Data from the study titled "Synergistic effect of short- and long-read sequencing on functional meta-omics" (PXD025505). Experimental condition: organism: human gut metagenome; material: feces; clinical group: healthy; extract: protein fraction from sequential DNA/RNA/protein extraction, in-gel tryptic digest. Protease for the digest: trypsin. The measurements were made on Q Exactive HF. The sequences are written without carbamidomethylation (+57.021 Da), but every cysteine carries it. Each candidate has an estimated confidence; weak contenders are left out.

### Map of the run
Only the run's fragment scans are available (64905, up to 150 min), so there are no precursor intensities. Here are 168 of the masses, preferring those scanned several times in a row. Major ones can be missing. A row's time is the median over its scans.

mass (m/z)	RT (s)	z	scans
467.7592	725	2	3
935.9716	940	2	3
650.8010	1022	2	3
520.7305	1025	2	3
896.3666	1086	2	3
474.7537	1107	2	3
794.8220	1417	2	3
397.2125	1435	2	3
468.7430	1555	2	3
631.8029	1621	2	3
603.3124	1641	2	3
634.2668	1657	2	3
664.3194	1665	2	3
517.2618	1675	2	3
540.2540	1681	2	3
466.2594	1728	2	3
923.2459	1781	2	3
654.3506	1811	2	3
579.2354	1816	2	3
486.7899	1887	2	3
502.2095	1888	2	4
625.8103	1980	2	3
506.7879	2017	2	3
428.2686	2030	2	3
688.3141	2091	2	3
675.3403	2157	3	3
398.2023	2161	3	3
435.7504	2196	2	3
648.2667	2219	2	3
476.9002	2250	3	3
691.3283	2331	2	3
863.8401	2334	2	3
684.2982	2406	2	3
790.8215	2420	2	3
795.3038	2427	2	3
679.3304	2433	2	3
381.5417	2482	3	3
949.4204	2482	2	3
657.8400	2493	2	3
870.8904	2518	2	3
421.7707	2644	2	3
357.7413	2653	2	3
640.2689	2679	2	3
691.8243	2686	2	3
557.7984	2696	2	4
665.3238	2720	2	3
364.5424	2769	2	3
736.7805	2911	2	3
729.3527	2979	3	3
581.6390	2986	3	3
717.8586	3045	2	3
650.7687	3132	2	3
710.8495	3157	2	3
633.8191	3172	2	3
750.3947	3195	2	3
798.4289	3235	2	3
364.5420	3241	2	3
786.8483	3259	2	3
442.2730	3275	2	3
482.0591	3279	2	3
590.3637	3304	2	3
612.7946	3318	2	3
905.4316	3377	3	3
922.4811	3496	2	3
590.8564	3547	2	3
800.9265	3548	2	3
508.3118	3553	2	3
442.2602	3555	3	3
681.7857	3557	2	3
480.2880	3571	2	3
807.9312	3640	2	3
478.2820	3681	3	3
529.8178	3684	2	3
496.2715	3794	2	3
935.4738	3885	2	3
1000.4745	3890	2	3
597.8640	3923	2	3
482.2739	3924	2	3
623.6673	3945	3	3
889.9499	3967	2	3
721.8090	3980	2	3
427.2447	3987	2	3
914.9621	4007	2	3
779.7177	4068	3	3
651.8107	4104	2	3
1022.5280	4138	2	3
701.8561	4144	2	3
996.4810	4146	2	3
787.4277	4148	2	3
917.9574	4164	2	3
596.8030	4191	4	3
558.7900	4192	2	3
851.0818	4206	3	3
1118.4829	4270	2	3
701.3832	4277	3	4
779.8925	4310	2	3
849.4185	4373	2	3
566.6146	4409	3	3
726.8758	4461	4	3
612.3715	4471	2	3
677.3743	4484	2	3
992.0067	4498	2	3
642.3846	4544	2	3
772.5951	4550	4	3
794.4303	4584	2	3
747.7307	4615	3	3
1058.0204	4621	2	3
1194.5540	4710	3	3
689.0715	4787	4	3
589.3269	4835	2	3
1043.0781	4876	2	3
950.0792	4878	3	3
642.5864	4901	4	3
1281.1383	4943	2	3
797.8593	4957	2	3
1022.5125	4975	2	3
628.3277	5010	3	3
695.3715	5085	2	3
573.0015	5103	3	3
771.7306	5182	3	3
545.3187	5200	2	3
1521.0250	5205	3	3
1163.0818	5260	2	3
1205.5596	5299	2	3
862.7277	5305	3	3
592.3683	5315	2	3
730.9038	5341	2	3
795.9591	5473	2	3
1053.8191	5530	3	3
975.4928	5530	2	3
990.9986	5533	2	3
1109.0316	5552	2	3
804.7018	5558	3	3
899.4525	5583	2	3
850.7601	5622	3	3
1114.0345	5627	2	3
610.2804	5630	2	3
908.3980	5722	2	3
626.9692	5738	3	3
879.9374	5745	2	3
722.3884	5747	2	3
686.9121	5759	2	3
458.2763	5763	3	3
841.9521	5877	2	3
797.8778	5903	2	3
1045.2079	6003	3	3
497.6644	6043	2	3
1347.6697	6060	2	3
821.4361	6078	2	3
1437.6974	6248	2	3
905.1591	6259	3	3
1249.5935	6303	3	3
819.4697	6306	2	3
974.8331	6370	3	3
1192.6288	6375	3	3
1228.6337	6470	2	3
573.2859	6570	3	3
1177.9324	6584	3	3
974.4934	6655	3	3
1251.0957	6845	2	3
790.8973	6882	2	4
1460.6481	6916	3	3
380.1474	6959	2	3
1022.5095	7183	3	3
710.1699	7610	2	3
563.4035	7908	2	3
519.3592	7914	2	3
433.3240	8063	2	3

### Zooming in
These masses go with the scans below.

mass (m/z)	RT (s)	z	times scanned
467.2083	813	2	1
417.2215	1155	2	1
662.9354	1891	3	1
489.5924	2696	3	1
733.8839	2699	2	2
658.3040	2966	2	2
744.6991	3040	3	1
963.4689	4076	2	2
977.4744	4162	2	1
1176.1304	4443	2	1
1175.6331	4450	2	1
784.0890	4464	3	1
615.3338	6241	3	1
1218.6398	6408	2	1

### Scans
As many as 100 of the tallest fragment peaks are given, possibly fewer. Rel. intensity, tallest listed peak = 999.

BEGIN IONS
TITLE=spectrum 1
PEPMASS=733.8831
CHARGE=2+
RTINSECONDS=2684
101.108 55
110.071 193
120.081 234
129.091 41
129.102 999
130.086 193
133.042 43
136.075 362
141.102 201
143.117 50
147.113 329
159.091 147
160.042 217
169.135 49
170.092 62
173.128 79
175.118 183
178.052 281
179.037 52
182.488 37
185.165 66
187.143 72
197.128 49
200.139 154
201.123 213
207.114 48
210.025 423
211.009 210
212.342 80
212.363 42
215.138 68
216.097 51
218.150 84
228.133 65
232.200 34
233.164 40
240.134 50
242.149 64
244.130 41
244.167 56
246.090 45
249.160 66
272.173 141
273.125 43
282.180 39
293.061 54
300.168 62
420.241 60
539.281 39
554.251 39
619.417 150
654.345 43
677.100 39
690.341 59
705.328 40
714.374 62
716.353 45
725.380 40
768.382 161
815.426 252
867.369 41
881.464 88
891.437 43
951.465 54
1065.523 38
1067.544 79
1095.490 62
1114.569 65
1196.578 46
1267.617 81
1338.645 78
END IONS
Proposed sequence: KAAEWLNAYTTAK
Assignment confidence: 99%
Annotated peaks: a1+ (101.11), y1-H2O+ (129.10), y1-NH3+ (130.09), Imm-Y (136.08), y1+ (147.11), Imm-W (159.09), b2+ (200.14), y2-NH3+ (201.12), y2+ (218.15), y4+ (420.24), y6+ (654.35), precursor-NH3++ (725.38), y7+ (768.38), y8+ (881.46), y9+ (1067.54), y10+ (1196.58), y11+ (1267.62), y12+ (1338.65)

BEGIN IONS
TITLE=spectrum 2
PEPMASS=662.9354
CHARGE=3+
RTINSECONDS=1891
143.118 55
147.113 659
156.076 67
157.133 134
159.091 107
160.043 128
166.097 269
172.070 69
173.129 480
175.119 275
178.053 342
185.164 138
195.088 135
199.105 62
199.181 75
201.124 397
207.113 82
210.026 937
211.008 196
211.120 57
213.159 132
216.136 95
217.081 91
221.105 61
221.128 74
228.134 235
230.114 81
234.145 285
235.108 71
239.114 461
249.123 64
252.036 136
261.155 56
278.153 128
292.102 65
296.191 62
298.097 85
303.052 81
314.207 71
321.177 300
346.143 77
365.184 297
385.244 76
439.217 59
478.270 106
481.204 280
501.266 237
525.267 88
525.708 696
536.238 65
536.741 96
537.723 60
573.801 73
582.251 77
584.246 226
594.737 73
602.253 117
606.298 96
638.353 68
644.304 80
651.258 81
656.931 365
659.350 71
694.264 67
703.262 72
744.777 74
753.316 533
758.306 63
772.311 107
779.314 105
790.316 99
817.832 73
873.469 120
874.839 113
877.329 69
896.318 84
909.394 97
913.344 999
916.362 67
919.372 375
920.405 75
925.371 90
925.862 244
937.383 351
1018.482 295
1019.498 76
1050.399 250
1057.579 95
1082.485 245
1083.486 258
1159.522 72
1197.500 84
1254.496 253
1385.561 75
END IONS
Proposed sequence: HTDTFMGFHCGNTCSSK
Assignment confidence: 99%
Annotated peaks: y1+ (147.11), internal GN (172.07), a2+ (211.12), y2-H2O+ (216.14), internal TD (217.08), b2-H2O+ (221.11), internal TF-CO (221.13), y2+ (234.15), b2+ (239.11), internal TF (249.12), internal HC (298.10), y3+ (321.18), y4+ (481.20), y9++ (525.71), b9++ (537.72), y5+ (582.25), b5-H2O+ (584.25), b5+ (602.25), precursor-H2O+++ (656.93), b12-H2O++ (694.26), b12++ (703.26), y7+ (753.32), y13-NH3++ (758.31), b7-H2O+ (772.31), b7+ (790.32), y15++ (874.84), b15++ (877.33), y8-NH3+ (896.32), a8+ (909.39), y8+ (913.34), y16-H2O++ (916.36), b8-H2O+ (919.37), y16++ (925.37), b8+ (937.38), y9+ (1050.40), y11+ (1254.50), y12+ (1385.56)

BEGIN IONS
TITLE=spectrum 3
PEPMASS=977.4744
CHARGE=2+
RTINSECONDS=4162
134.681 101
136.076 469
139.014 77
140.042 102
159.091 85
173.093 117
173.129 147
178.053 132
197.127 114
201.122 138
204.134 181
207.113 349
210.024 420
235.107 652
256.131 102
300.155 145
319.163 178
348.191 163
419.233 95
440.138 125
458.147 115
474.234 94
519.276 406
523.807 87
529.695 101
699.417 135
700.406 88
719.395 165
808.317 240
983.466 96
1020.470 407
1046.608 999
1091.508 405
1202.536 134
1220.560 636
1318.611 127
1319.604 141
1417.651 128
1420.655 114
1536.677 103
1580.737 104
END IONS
Proposed sequence: YALADTVT(fo)AGEDSITVDGK
Assignment confidence: 90%
Annotated peaks: Imm-Y (136.08), internal TV-CO (173.13), internal TV (201.12), y2+ (204.13), a2+ (207.11), b2+ (235.11), internal LAD (300.16), y3+ (319.16), b3+ (348.19), b4+ (419.23), y5+ (519.28), y7+ (719.40), y10+ (1020.47), y11+ (1091.51), y12-H2O+ (1202.54), y12+ (1220.56), b14-H2O+ (1417.65), y14+ (1420.66), b15+ (1536.68)

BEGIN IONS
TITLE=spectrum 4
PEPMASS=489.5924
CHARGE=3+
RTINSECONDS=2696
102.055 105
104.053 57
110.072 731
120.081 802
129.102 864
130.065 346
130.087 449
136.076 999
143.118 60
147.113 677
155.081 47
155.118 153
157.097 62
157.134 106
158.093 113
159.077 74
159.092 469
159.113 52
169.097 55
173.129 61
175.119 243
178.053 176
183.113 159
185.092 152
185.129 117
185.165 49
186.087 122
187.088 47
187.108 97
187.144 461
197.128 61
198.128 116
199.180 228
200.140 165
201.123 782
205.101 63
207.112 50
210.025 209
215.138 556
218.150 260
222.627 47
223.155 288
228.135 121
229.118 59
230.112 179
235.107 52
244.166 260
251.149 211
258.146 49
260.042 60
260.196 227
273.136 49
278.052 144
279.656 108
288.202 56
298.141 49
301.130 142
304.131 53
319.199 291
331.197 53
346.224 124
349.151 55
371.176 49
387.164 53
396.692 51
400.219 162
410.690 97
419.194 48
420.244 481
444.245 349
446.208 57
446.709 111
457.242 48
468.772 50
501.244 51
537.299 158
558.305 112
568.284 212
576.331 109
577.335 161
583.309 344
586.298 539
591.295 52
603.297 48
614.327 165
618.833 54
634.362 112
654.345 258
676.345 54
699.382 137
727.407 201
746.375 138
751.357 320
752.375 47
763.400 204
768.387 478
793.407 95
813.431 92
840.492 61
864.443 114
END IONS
Same neutral mass as scan 1, in a different charge state and at about the same time. Shared peaks include scan 1's b2+, y1+, y2+, y4+, y6+ and y7+.
Proposed sequence: KAAEWLNAYTTAK
Assignment confidence: 99%
Annotated peaks: Imm-E (102.06), y1-H2O+ (129.10), y1-NH3+ (130.09), Imm-Y (136.08), y1+ (147.11), Imm-W (159.09), b2-NH3+ (183.11), b2+ (200.14), y2-NH3+ (201.12), y2+ (218.15), y3+ (319.20), internal NAY (349.15), internal AEW (387.16), b4+ (400.22), y4+ (420.24), a5+ (558.31), b5-H2O+ (568.28), y5+ (583.31), b5+ (586.30), y6+ (654.35), b6+ (699.38), y7-NH3+ (751.36), y7+ (768.39), b7+ (813.43), y8-NH3+ (864.44)

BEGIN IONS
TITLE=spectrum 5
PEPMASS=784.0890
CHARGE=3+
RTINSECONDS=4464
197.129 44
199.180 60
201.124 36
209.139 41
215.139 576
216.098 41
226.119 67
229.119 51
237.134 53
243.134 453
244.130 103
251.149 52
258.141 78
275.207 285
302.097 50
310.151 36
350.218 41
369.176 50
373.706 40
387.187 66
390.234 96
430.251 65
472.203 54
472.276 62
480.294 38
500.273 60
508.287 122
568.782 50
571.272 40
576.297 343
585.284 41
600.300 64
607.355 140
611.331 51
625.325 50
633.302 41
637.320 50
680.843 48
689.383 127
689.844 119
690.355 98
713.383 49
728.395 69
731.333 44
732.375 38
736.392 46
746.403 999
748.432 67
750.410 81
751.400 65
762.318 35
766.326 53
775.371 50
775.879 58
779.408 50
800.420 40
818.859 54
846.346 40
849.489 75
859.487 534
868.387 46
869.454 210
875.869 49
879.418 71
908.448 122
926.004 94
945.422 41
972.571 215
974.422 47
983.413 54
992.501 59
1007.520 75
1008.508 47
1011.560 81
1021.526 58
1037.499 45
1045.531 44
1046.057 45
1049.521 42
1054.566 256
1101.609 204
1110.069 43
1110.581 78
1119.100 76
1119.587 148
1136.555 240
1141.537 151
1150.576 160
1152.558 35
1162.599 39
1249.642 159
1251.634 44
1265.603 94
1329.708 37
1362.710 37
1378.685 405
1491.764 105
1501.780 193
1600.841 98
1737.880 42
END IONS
Proposed sequence: IESGIIHVGDEVEILGLGEDKK
Assignment confidence: 99%
Annotated peaks: internal EV-CO (201.12), internal HV-CO (209.14), a2+ (215.14), internal EV (229.12), internal HV (237.13), b2+ (243.13), internal DK (244.13), internal IH (251.15), y2+ (275.21), internal GDE (302.10), internal IHV (350.22), b4-H2O+ (369.18), y7++ (373.71), b4+ (387.19), y3+ (390.23), y8++ (430.25), a5+ (472.28), b5+ (500.27), y5+ (576.30), b12++ (625.33), b13-H2O++ (680.84), y6+ (689.38), b13++ (689.84), y7-H2O+ (728.40), y7+ (746.40), b7+ (750.41), y14++ (751.40), b8+ (849.49), y8+ (859.49), y16++ (869.45), y17++ (926.00), y9+ (972.57), b10+ (1021.53), y20-NH3++ (1046.06), y20++ (1054.57), y10+ (1101.61), y21-H2O++ (1110.07), y21-NH3++ (1110.58), y21++ (1119.10), b11+ (1150.58), b12+ (1249.64), y12+ (1329.71), b13+ (1378.69), b14+ (1491.76), y14+ (1501.78), y15+ (1600.84), y16+ (1737.88)

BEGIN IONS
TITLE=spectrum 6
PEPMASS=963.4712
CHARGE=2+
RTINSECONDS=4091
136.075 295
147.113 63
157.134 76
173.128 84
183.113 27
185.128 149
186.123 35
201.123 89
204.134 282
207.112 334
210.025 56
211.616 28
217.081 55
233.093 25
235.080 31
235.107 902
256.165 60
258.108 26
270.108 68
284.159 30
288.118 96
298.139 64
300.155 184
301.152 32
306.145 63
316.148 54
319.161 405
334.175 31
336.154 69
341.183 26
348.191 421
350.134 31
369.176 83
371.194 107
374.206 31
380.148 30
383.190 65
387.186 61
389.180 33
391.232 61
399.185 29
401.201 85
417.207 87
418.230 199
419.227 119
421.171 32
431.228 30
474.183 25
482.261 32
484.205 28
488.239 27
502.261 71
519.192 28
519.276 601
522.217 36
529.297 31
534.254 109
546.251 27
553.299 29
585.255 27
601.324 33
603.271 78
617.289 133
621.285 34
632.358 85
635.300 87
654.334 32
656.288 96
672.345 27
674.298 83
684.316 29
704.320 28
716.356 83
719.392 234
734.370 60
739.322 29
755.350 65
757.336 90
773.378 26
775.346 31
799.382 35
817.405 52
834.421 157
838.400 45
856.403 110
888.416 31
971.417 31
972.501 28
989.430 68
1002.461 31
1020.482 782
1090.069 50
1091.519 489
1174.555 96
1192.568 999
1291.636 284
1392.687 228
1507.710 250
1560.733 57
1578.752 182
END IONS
Relative to scan 3, this peptide measures about 28.01 Da lighter. The peaks in common include that scan's b3+, b4+, y2+, y3+, y5+, y7+, y10+ and y11+. Shifted by that mass: that scan's y12+ to 1192.57.
Proposed sequence: YALADTVTAGEDSITVDGK
Assignment confidence: 99%
Annotated peaks: Imm-Y (136.08), y1+ (147.11), internal AL-CO (157.13), internal TV-CO (173.13), internal TV-H2O (183.11), internal AL (185.13), y2-H2O+ (186.12), internal TV (201.12), y2+ (204.13), a2+ (207.11), internal DT (217.08), b2+ (235.11), internal ALA (256.17), internal AGE (258.11), internal ADT-H2O (270.11), internal ADT (288.12), internal DTV-H2O (298.14), internal LAD (300.16), y3-H2O+ (301.15), internal DTV (316.15), y3+ (319.16), b3+ (348.19), internal ALAD (371.19), internal ADTV (387.19), a4+ (391.23), y4-NH3+ (401.20), y4+ (418.23), b4+ (419.23), y5+ (519.28), b5+ (534.25), b6-H2O+ (617.29), y6+ (632.36), b6+ (635.30), b7-H2O+ (716.36), y7+ (719.39), b7+ (734.37), b8-H2O+ (817.41), y8+ (834.42), y10+ (1020.48), y11+ (1091.52), y12-H2O+ (1174.56), y12+ (1192.57), y13+ (1291.64), y14+ (1392.69), y15+ (1507.71), y16-H2O+ (1560.73), y16+ (1578.75)

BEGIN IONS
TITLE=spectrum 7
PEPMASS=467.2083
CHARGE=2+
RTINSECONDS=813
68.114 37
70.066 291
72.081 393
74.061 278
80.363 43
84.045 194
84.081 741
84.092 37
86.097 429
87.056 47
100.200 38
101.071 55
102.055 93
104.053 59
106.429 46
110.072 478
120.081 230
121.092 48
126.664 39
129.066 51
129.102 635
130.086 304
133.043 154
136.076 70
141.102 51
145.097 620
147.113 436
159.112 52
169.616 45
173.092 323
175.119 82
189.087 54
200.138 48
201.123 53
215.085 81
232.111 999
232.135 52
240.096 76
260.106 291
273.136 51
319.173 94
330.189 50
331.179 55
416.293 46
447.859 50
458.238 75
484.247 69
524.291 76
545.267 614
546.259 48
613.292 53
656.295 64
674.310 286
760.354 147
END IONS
Proposed sequence: CVEPESGR
Assignment confidence: 45%
Annotated peaks: Imm-P (70.07), Imm-V (72.08), Imm-E-H2O (84.05), Imm-E (102.06), a1+ (133.04), y1+ (175.12), a2+ (232.11), b2+ (260.11), y5++ (273.14), y3+ (319.17), y5+ (545.27), y6-H2O+ (656.30), y6+ (674.31)

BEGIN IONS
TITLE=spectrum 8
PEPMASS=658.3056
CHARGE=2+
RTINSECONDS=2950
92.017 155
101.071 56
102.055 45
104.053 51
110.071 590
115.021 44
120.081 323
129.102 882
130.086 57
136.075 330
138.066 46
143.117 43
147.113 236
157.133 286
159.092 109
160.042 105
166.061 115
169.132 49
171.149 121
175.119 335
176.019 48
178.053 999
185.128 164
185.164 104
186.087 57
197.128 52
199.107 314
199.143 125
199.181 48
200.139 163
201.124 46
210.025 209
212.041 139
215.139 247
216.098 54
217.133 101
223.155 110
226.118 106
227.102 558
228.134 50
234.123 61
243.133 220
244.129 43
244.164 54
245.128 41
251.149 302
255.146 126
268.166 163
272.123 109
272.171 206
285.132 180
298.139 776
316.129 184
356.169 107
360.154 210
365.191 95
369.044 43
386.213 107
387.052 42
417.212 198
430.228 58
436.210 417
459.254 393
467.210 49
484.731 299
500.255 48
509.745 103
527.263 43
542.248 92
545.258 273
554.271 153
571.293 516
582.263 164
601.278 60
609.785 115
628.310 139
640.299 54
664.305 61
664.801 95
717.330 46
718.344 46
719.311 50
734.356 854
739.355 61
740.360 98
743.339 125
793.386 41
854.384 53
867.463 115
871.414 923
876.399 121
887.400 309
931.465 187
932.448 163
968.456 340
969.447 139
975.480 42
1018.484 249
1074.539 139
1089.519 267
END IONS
Proposed sequence: PEAFHYANNPR
Assignment confidence: 90%
Annotated peaks: Imm-E (102.06), Imm-H (110.07), Imm-F (120.08), Imm-Y (136.08), y1+ (175.12), internal AN (186.09), a2+ (199.11), b2+ (227.10), y2-NH3+ (255.15), y2+ (272.17), internal FH (285.13), b3+ (298.14), internal AFH (356.17), y3+ (386.21), y7++ (436.21), y4+ (500.26), y8++ (509.75), y9++ (545.26), y5-NH3+ (554.27), y5+ (571.29), b5+ (582.26), y10++ (609.79), y6-NH3+ (717.33), y6+ (734.36), y7-NH3+ (854.38), y7+ (871.41), y8+ (1018.48), y9+ (1089.52)

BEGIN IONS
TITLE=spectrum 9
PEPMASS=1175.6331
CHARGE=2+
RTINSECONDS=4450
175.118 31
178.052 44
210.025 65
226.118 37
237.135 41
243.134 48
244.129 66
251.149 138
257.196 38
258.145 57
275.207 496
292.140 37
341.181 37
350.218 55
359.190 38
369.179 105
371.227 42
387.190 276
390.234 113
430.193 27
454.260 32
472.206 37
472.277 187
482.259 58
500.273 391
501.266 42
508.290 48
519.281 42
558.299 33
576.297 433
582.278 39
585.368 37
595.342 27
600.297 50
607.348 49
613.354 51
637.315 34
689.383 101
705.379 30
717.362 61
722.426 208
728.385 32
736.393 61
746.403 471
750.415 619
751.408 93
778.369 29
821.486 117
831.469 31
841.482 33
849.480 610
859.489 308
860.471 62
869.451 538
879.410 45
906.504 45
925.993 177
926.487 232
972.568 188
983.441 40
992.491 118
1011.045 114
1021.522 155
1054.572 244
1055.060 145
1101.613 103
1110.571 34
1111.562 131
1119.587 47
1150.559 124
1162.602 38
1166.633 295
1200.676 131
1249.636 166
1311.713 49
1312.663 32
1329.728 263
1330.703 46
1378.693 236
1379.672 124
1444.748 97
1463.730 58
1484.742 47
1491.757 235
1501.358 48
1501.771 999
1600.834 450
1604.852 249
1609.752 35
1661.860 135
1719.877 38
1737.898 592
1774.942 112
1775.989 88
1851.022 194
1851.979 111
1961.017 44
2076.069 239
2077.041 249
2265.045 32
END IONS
Same neutral mass as scan 5, at another charge and at about the same time. Recurring here: that scan's y10+, y12+, y14+, y15+, y16+, y16++, y17++ and y20++.
Proposed sequence: IESGIIHVGDEVEILGLGEDKK
Assignment confidence: 99%
Annotated peaks: internal HV (237.14), b2+ (243.13), internal DK (244.13), internal IH (251.15), y2-H2O+ (257.20), internal SGI (258.15), y2+ (275.21), internal IHV (350.22), a4+ (359.19), b4-H2O+ (369.18), internal SGII (371.23), b4+ (387.19), y3+ (390.23), internal GEDK (430.19), a5+ (472.28), b5-H2O+ (482.26), b5+ (500.27), y4-H2O+ (501.27), y4+ (519.28), y5+ (576.30), b6-H2O+ (595.34), b6+ (613.35), y6+ (689.38), y7-H2O+ (728.39), y7+ (746.40), b7+ (750.42), a8+ (821.49), b8-H2O+ (831.47), y8-H2O+ (841.48), b8+ (849.48), y8+ (859.49), y16++ (869.45), b9+ (906.50), y17++ (925.99), y17++ 13C (926.49), y9+ (972.57), y19++ (1011.05), b10+ (1021.52), y20++ (1054.57), y10+ (1101.61), y21-NH3++ (1110.57), b11+ (1150.56), precursor-H2O++ (1166.63), y11+ (1200.68), b12+ (1249.64), y12-H2O+ (1311.71), y12+ (1329.73), b13+ (1378.69), y13+ (1444.75), y14-NH3+ (1484.74), b14+ (1491.76), y14+ (1501.77), y15+ (1600.83), b15+ (1604.85), b16+ (1661.86), y16-H2O+ (1719.88), y16+ (1737.90), b17+ (1774.94), b19+ (1961.02), b20+ (2076.07)

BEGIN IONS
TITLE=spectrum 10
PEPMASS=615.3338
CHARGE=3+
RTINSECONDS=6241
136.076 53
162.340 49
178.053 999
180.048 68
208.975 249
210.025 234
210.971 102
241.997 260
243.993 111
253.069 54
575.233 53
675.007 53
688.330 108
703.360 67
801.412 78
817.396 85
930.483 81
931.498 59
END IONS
Proposed sequence: QADIIM(ox)ILINDELQAK
Assignment confidence: 90%
Annotated peaks: b6+ (688.33), y6+ (703.36), b7+ (801.41), y7+ (817.40), y8+ (930.48)

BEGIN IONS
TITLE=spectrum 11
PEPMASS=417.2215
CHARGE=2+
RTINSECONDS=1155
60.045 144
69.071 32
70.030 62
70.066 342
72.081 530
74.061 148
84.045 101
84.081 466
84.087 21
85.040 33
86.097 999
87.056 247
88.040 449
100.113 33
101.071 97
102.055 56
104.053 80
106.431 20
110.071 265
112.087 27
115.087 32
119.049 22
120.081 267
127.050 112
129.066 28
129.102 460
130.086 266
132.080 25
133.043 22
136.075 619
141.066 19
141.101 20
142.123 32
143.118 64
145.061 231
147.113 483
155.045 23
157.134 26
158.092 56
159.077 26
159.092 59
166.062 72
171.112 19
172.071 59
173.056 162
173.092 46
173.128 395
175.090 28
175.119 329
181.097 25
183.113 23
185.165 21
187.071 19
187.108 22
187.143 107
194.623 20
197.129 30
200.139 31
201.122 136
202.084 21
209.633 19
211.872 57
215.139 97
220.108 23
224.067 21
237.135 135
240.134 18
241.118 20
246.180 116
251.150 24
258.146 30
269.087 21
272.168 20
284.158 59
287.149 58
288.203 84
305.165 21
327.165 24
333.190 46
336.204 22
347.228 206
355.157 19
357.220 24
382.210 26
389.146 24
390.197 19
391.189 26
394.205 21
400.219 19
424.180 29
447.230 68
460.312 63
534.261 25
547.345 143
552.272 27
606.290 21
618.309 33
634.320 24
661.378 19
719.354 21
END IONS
Proposed sequence: DGNSLTVK
Assignment confidence: 95%
Annotated peaks: Imm-S (60.05), Imm-V (72.08), Imm-T (74.06), Imm-K-NH3 (84.08), Imm-L/I (86.10), Imm-N (87.06), a1+ (88.04), y1-H2O+ (129.10), y1-NH3+ (130.09), a2+ (145.06), y1+ (147.11), b2-H2O+ (155.05), b2+ (173.06), y2+ (246.18), b3-H2O+ (269.09), y3+ (347.23), y4+ (460.31), y5+ (547.35)

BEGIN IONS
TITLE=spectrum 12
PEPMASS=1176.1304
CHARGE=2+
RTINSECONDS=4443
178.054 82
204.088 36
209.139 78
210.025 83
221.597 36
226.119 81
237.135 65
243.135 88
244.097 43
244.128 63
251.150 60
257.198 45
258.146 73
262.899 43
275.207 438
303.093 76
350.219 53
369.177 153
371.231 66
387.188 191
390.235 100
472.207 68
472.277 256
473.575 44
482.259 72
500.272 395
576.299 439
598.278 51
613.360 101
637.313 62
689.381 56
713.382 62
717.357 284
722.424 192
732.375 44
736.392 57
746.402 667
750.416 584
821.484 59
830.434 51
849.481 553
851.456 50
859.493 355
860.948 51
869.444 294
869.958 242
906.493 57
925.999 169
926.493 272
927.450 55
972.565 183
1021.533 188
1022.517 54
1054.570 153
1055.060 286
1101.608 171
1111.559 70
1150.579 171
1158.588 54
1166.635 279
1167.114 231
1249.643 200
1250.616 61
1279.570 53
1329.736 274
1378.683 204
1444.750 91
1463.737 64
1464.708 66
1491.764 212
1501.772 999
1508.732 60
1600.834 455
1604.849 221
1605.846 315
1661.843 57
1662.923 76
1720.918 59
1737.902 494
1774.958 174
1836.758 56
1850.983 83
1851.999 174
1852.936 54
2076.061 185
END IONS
Proposed sequence: IESGIIHVGDEVEILGLGEDKK isolated at M+1
Assignment confidence: 99%
Annotated peaks: internal HV-CO (209.14), internal HV (237.14), b2+ (243.14), internal DK (244.13), internal IH (251.15), y2-H2O+ (257.20), internal SGI (258.15), y2+ (275.21), internal IHV (350.22), b4-H2O+ (369.18), internal SGII (371.23), b4+ (387.19), y3+ (390.24), a5+ (472.28), b5-H2O+ (482.26), b5+ (500.27), y5+ (576.30), b6+ (613.36), y6+ (689.38), a7+ (722.42), y7+ (746.40), b7+ (750.42), a8+ (821.48), b8+ (849.48), y8+ (859.49), y16-NH3++ (860.95), y16++ (869.44), b9+ (906.49), y17++ (926.00), y17++ 13C (926.49), y9+ (972.57), b10+ (1021.53), y20++ (1054.57), y10+ (1101.61), b11+ (1150.58), precursor-H2O++ (1166.64), precursor-NH3++ (1167.11), b12+ (1249.64), y12+ (1329.74), b13+ (1378.68), y13+ (1444.75), b14+ (1491.76), y14+ (1501.77), y15+ (1600.83), b15+ (1604.85), b15+ 13C (1605.85), y16+ (1737.90), b17+ (1774.96), y17+ (1850.98), y17+ 13C (1852.00), b20+ (2076.06)

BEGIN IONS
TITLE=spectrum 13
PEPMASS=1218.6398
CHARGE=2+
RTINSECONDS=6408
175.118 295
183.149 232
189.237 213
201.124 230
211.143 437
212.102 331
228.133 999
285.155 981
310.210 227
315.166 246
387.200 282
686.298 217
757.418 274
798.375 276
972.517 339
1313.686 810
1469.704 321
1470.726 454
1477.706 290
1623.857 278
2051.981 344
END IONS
Proposed sequence: NLGVPIVNGTPDDIMGDLLLPDR isolated at M+2
Assignment confidence: 50%
Also possible: NLGVPIVN(deam)GTPDDIMGDLLLPDR isolated at M+1 (10%)
Either deamidation, or the instrument picked a heavier isotope.
Annotated peaks for the first candidate: y1+ (175.12), b2+ (228.13), b3+ (285.16), internal VPI (310.21), y3+ (387.20), y13+ (1469.70)

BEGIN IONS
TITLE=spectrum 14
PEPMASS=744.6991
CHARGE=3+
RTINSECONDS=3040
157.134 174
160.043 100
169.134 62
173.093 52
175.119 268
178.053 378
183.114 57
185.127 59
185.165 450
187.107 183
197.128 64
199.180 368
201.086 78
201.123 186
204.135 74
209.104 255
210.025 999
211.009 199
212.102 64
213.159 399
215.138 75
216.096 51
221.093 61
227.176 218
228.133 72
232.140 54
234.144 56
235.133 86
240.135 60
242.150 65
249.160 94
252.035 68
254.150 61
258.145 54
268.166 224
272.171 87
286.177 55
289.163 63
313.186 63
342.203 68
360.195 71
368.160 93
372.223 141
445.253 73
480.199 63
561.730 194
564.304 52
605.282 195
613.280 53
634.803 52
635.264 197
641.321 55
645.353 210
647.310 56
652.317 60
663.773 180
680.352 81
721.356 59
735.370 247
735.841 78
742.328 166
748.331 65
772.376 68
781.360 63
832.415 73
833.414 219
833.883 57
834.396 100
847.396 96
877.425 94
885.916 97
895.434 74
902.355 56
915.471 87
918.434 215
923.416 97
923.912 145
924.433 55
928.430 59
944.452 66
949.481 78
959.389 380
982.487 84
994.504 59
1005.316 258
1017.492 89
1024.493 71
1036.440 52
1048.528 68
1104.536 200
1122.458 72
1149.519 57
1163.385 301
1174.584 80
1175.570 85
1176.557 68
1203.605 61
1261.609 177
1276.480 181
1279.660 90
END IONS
Proposed sequence: GSLKPDASHTCAIDVDFNVGK isolated at M+1
Assignment confidence: 30%
Annotated peaks: y2-NH3+ (187.11), y2+ (204.14), b3-H2O+ (240.14), b5++ (242.15), b3+ (258.15), y3-NH3+ (286.18), y5+ (564.30), b12++ (613.28), b7-NH3+ (652.32), b16++ (834.40), y17++ (923.42), y17++ 13C (923.91), b10+ (994.50)

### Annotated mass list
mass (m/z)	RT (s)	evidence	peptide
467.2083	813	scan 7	CVEPESGR (only a guess)
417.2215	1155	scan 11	DGNSLTVK
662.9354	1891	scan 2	HTDTFMGFHCGNTCSSK
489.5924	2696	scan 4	KAAEWLNAYTTAK
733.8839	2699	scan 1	KAAEWLNAYTTAK
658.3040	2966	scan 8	PEAFHYANNPR
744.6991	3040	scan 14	GSLKPDASHTCAIDVDFNVGK isolated at M+1 (only a guess)
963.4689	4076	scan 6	YALADTVTAGEDSITVDGK
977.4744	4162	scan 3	YALADTVT(fo)AGEDSITVDGK
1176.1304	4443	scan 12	IESGIIHVGDEVEILGLGEDKK isolated at M+1
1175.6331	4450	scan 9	IESGIIHVGDEVEILGLGEDKK
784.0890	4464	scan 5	IESGIIHVGDEVEILGLGEDKK
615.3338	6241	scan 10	QADIIM(ox)ILINDELQAK
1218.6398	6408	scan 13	NLGVPIVNGTPDDIMGDLLLPDR isolated at M+2 (uncertain)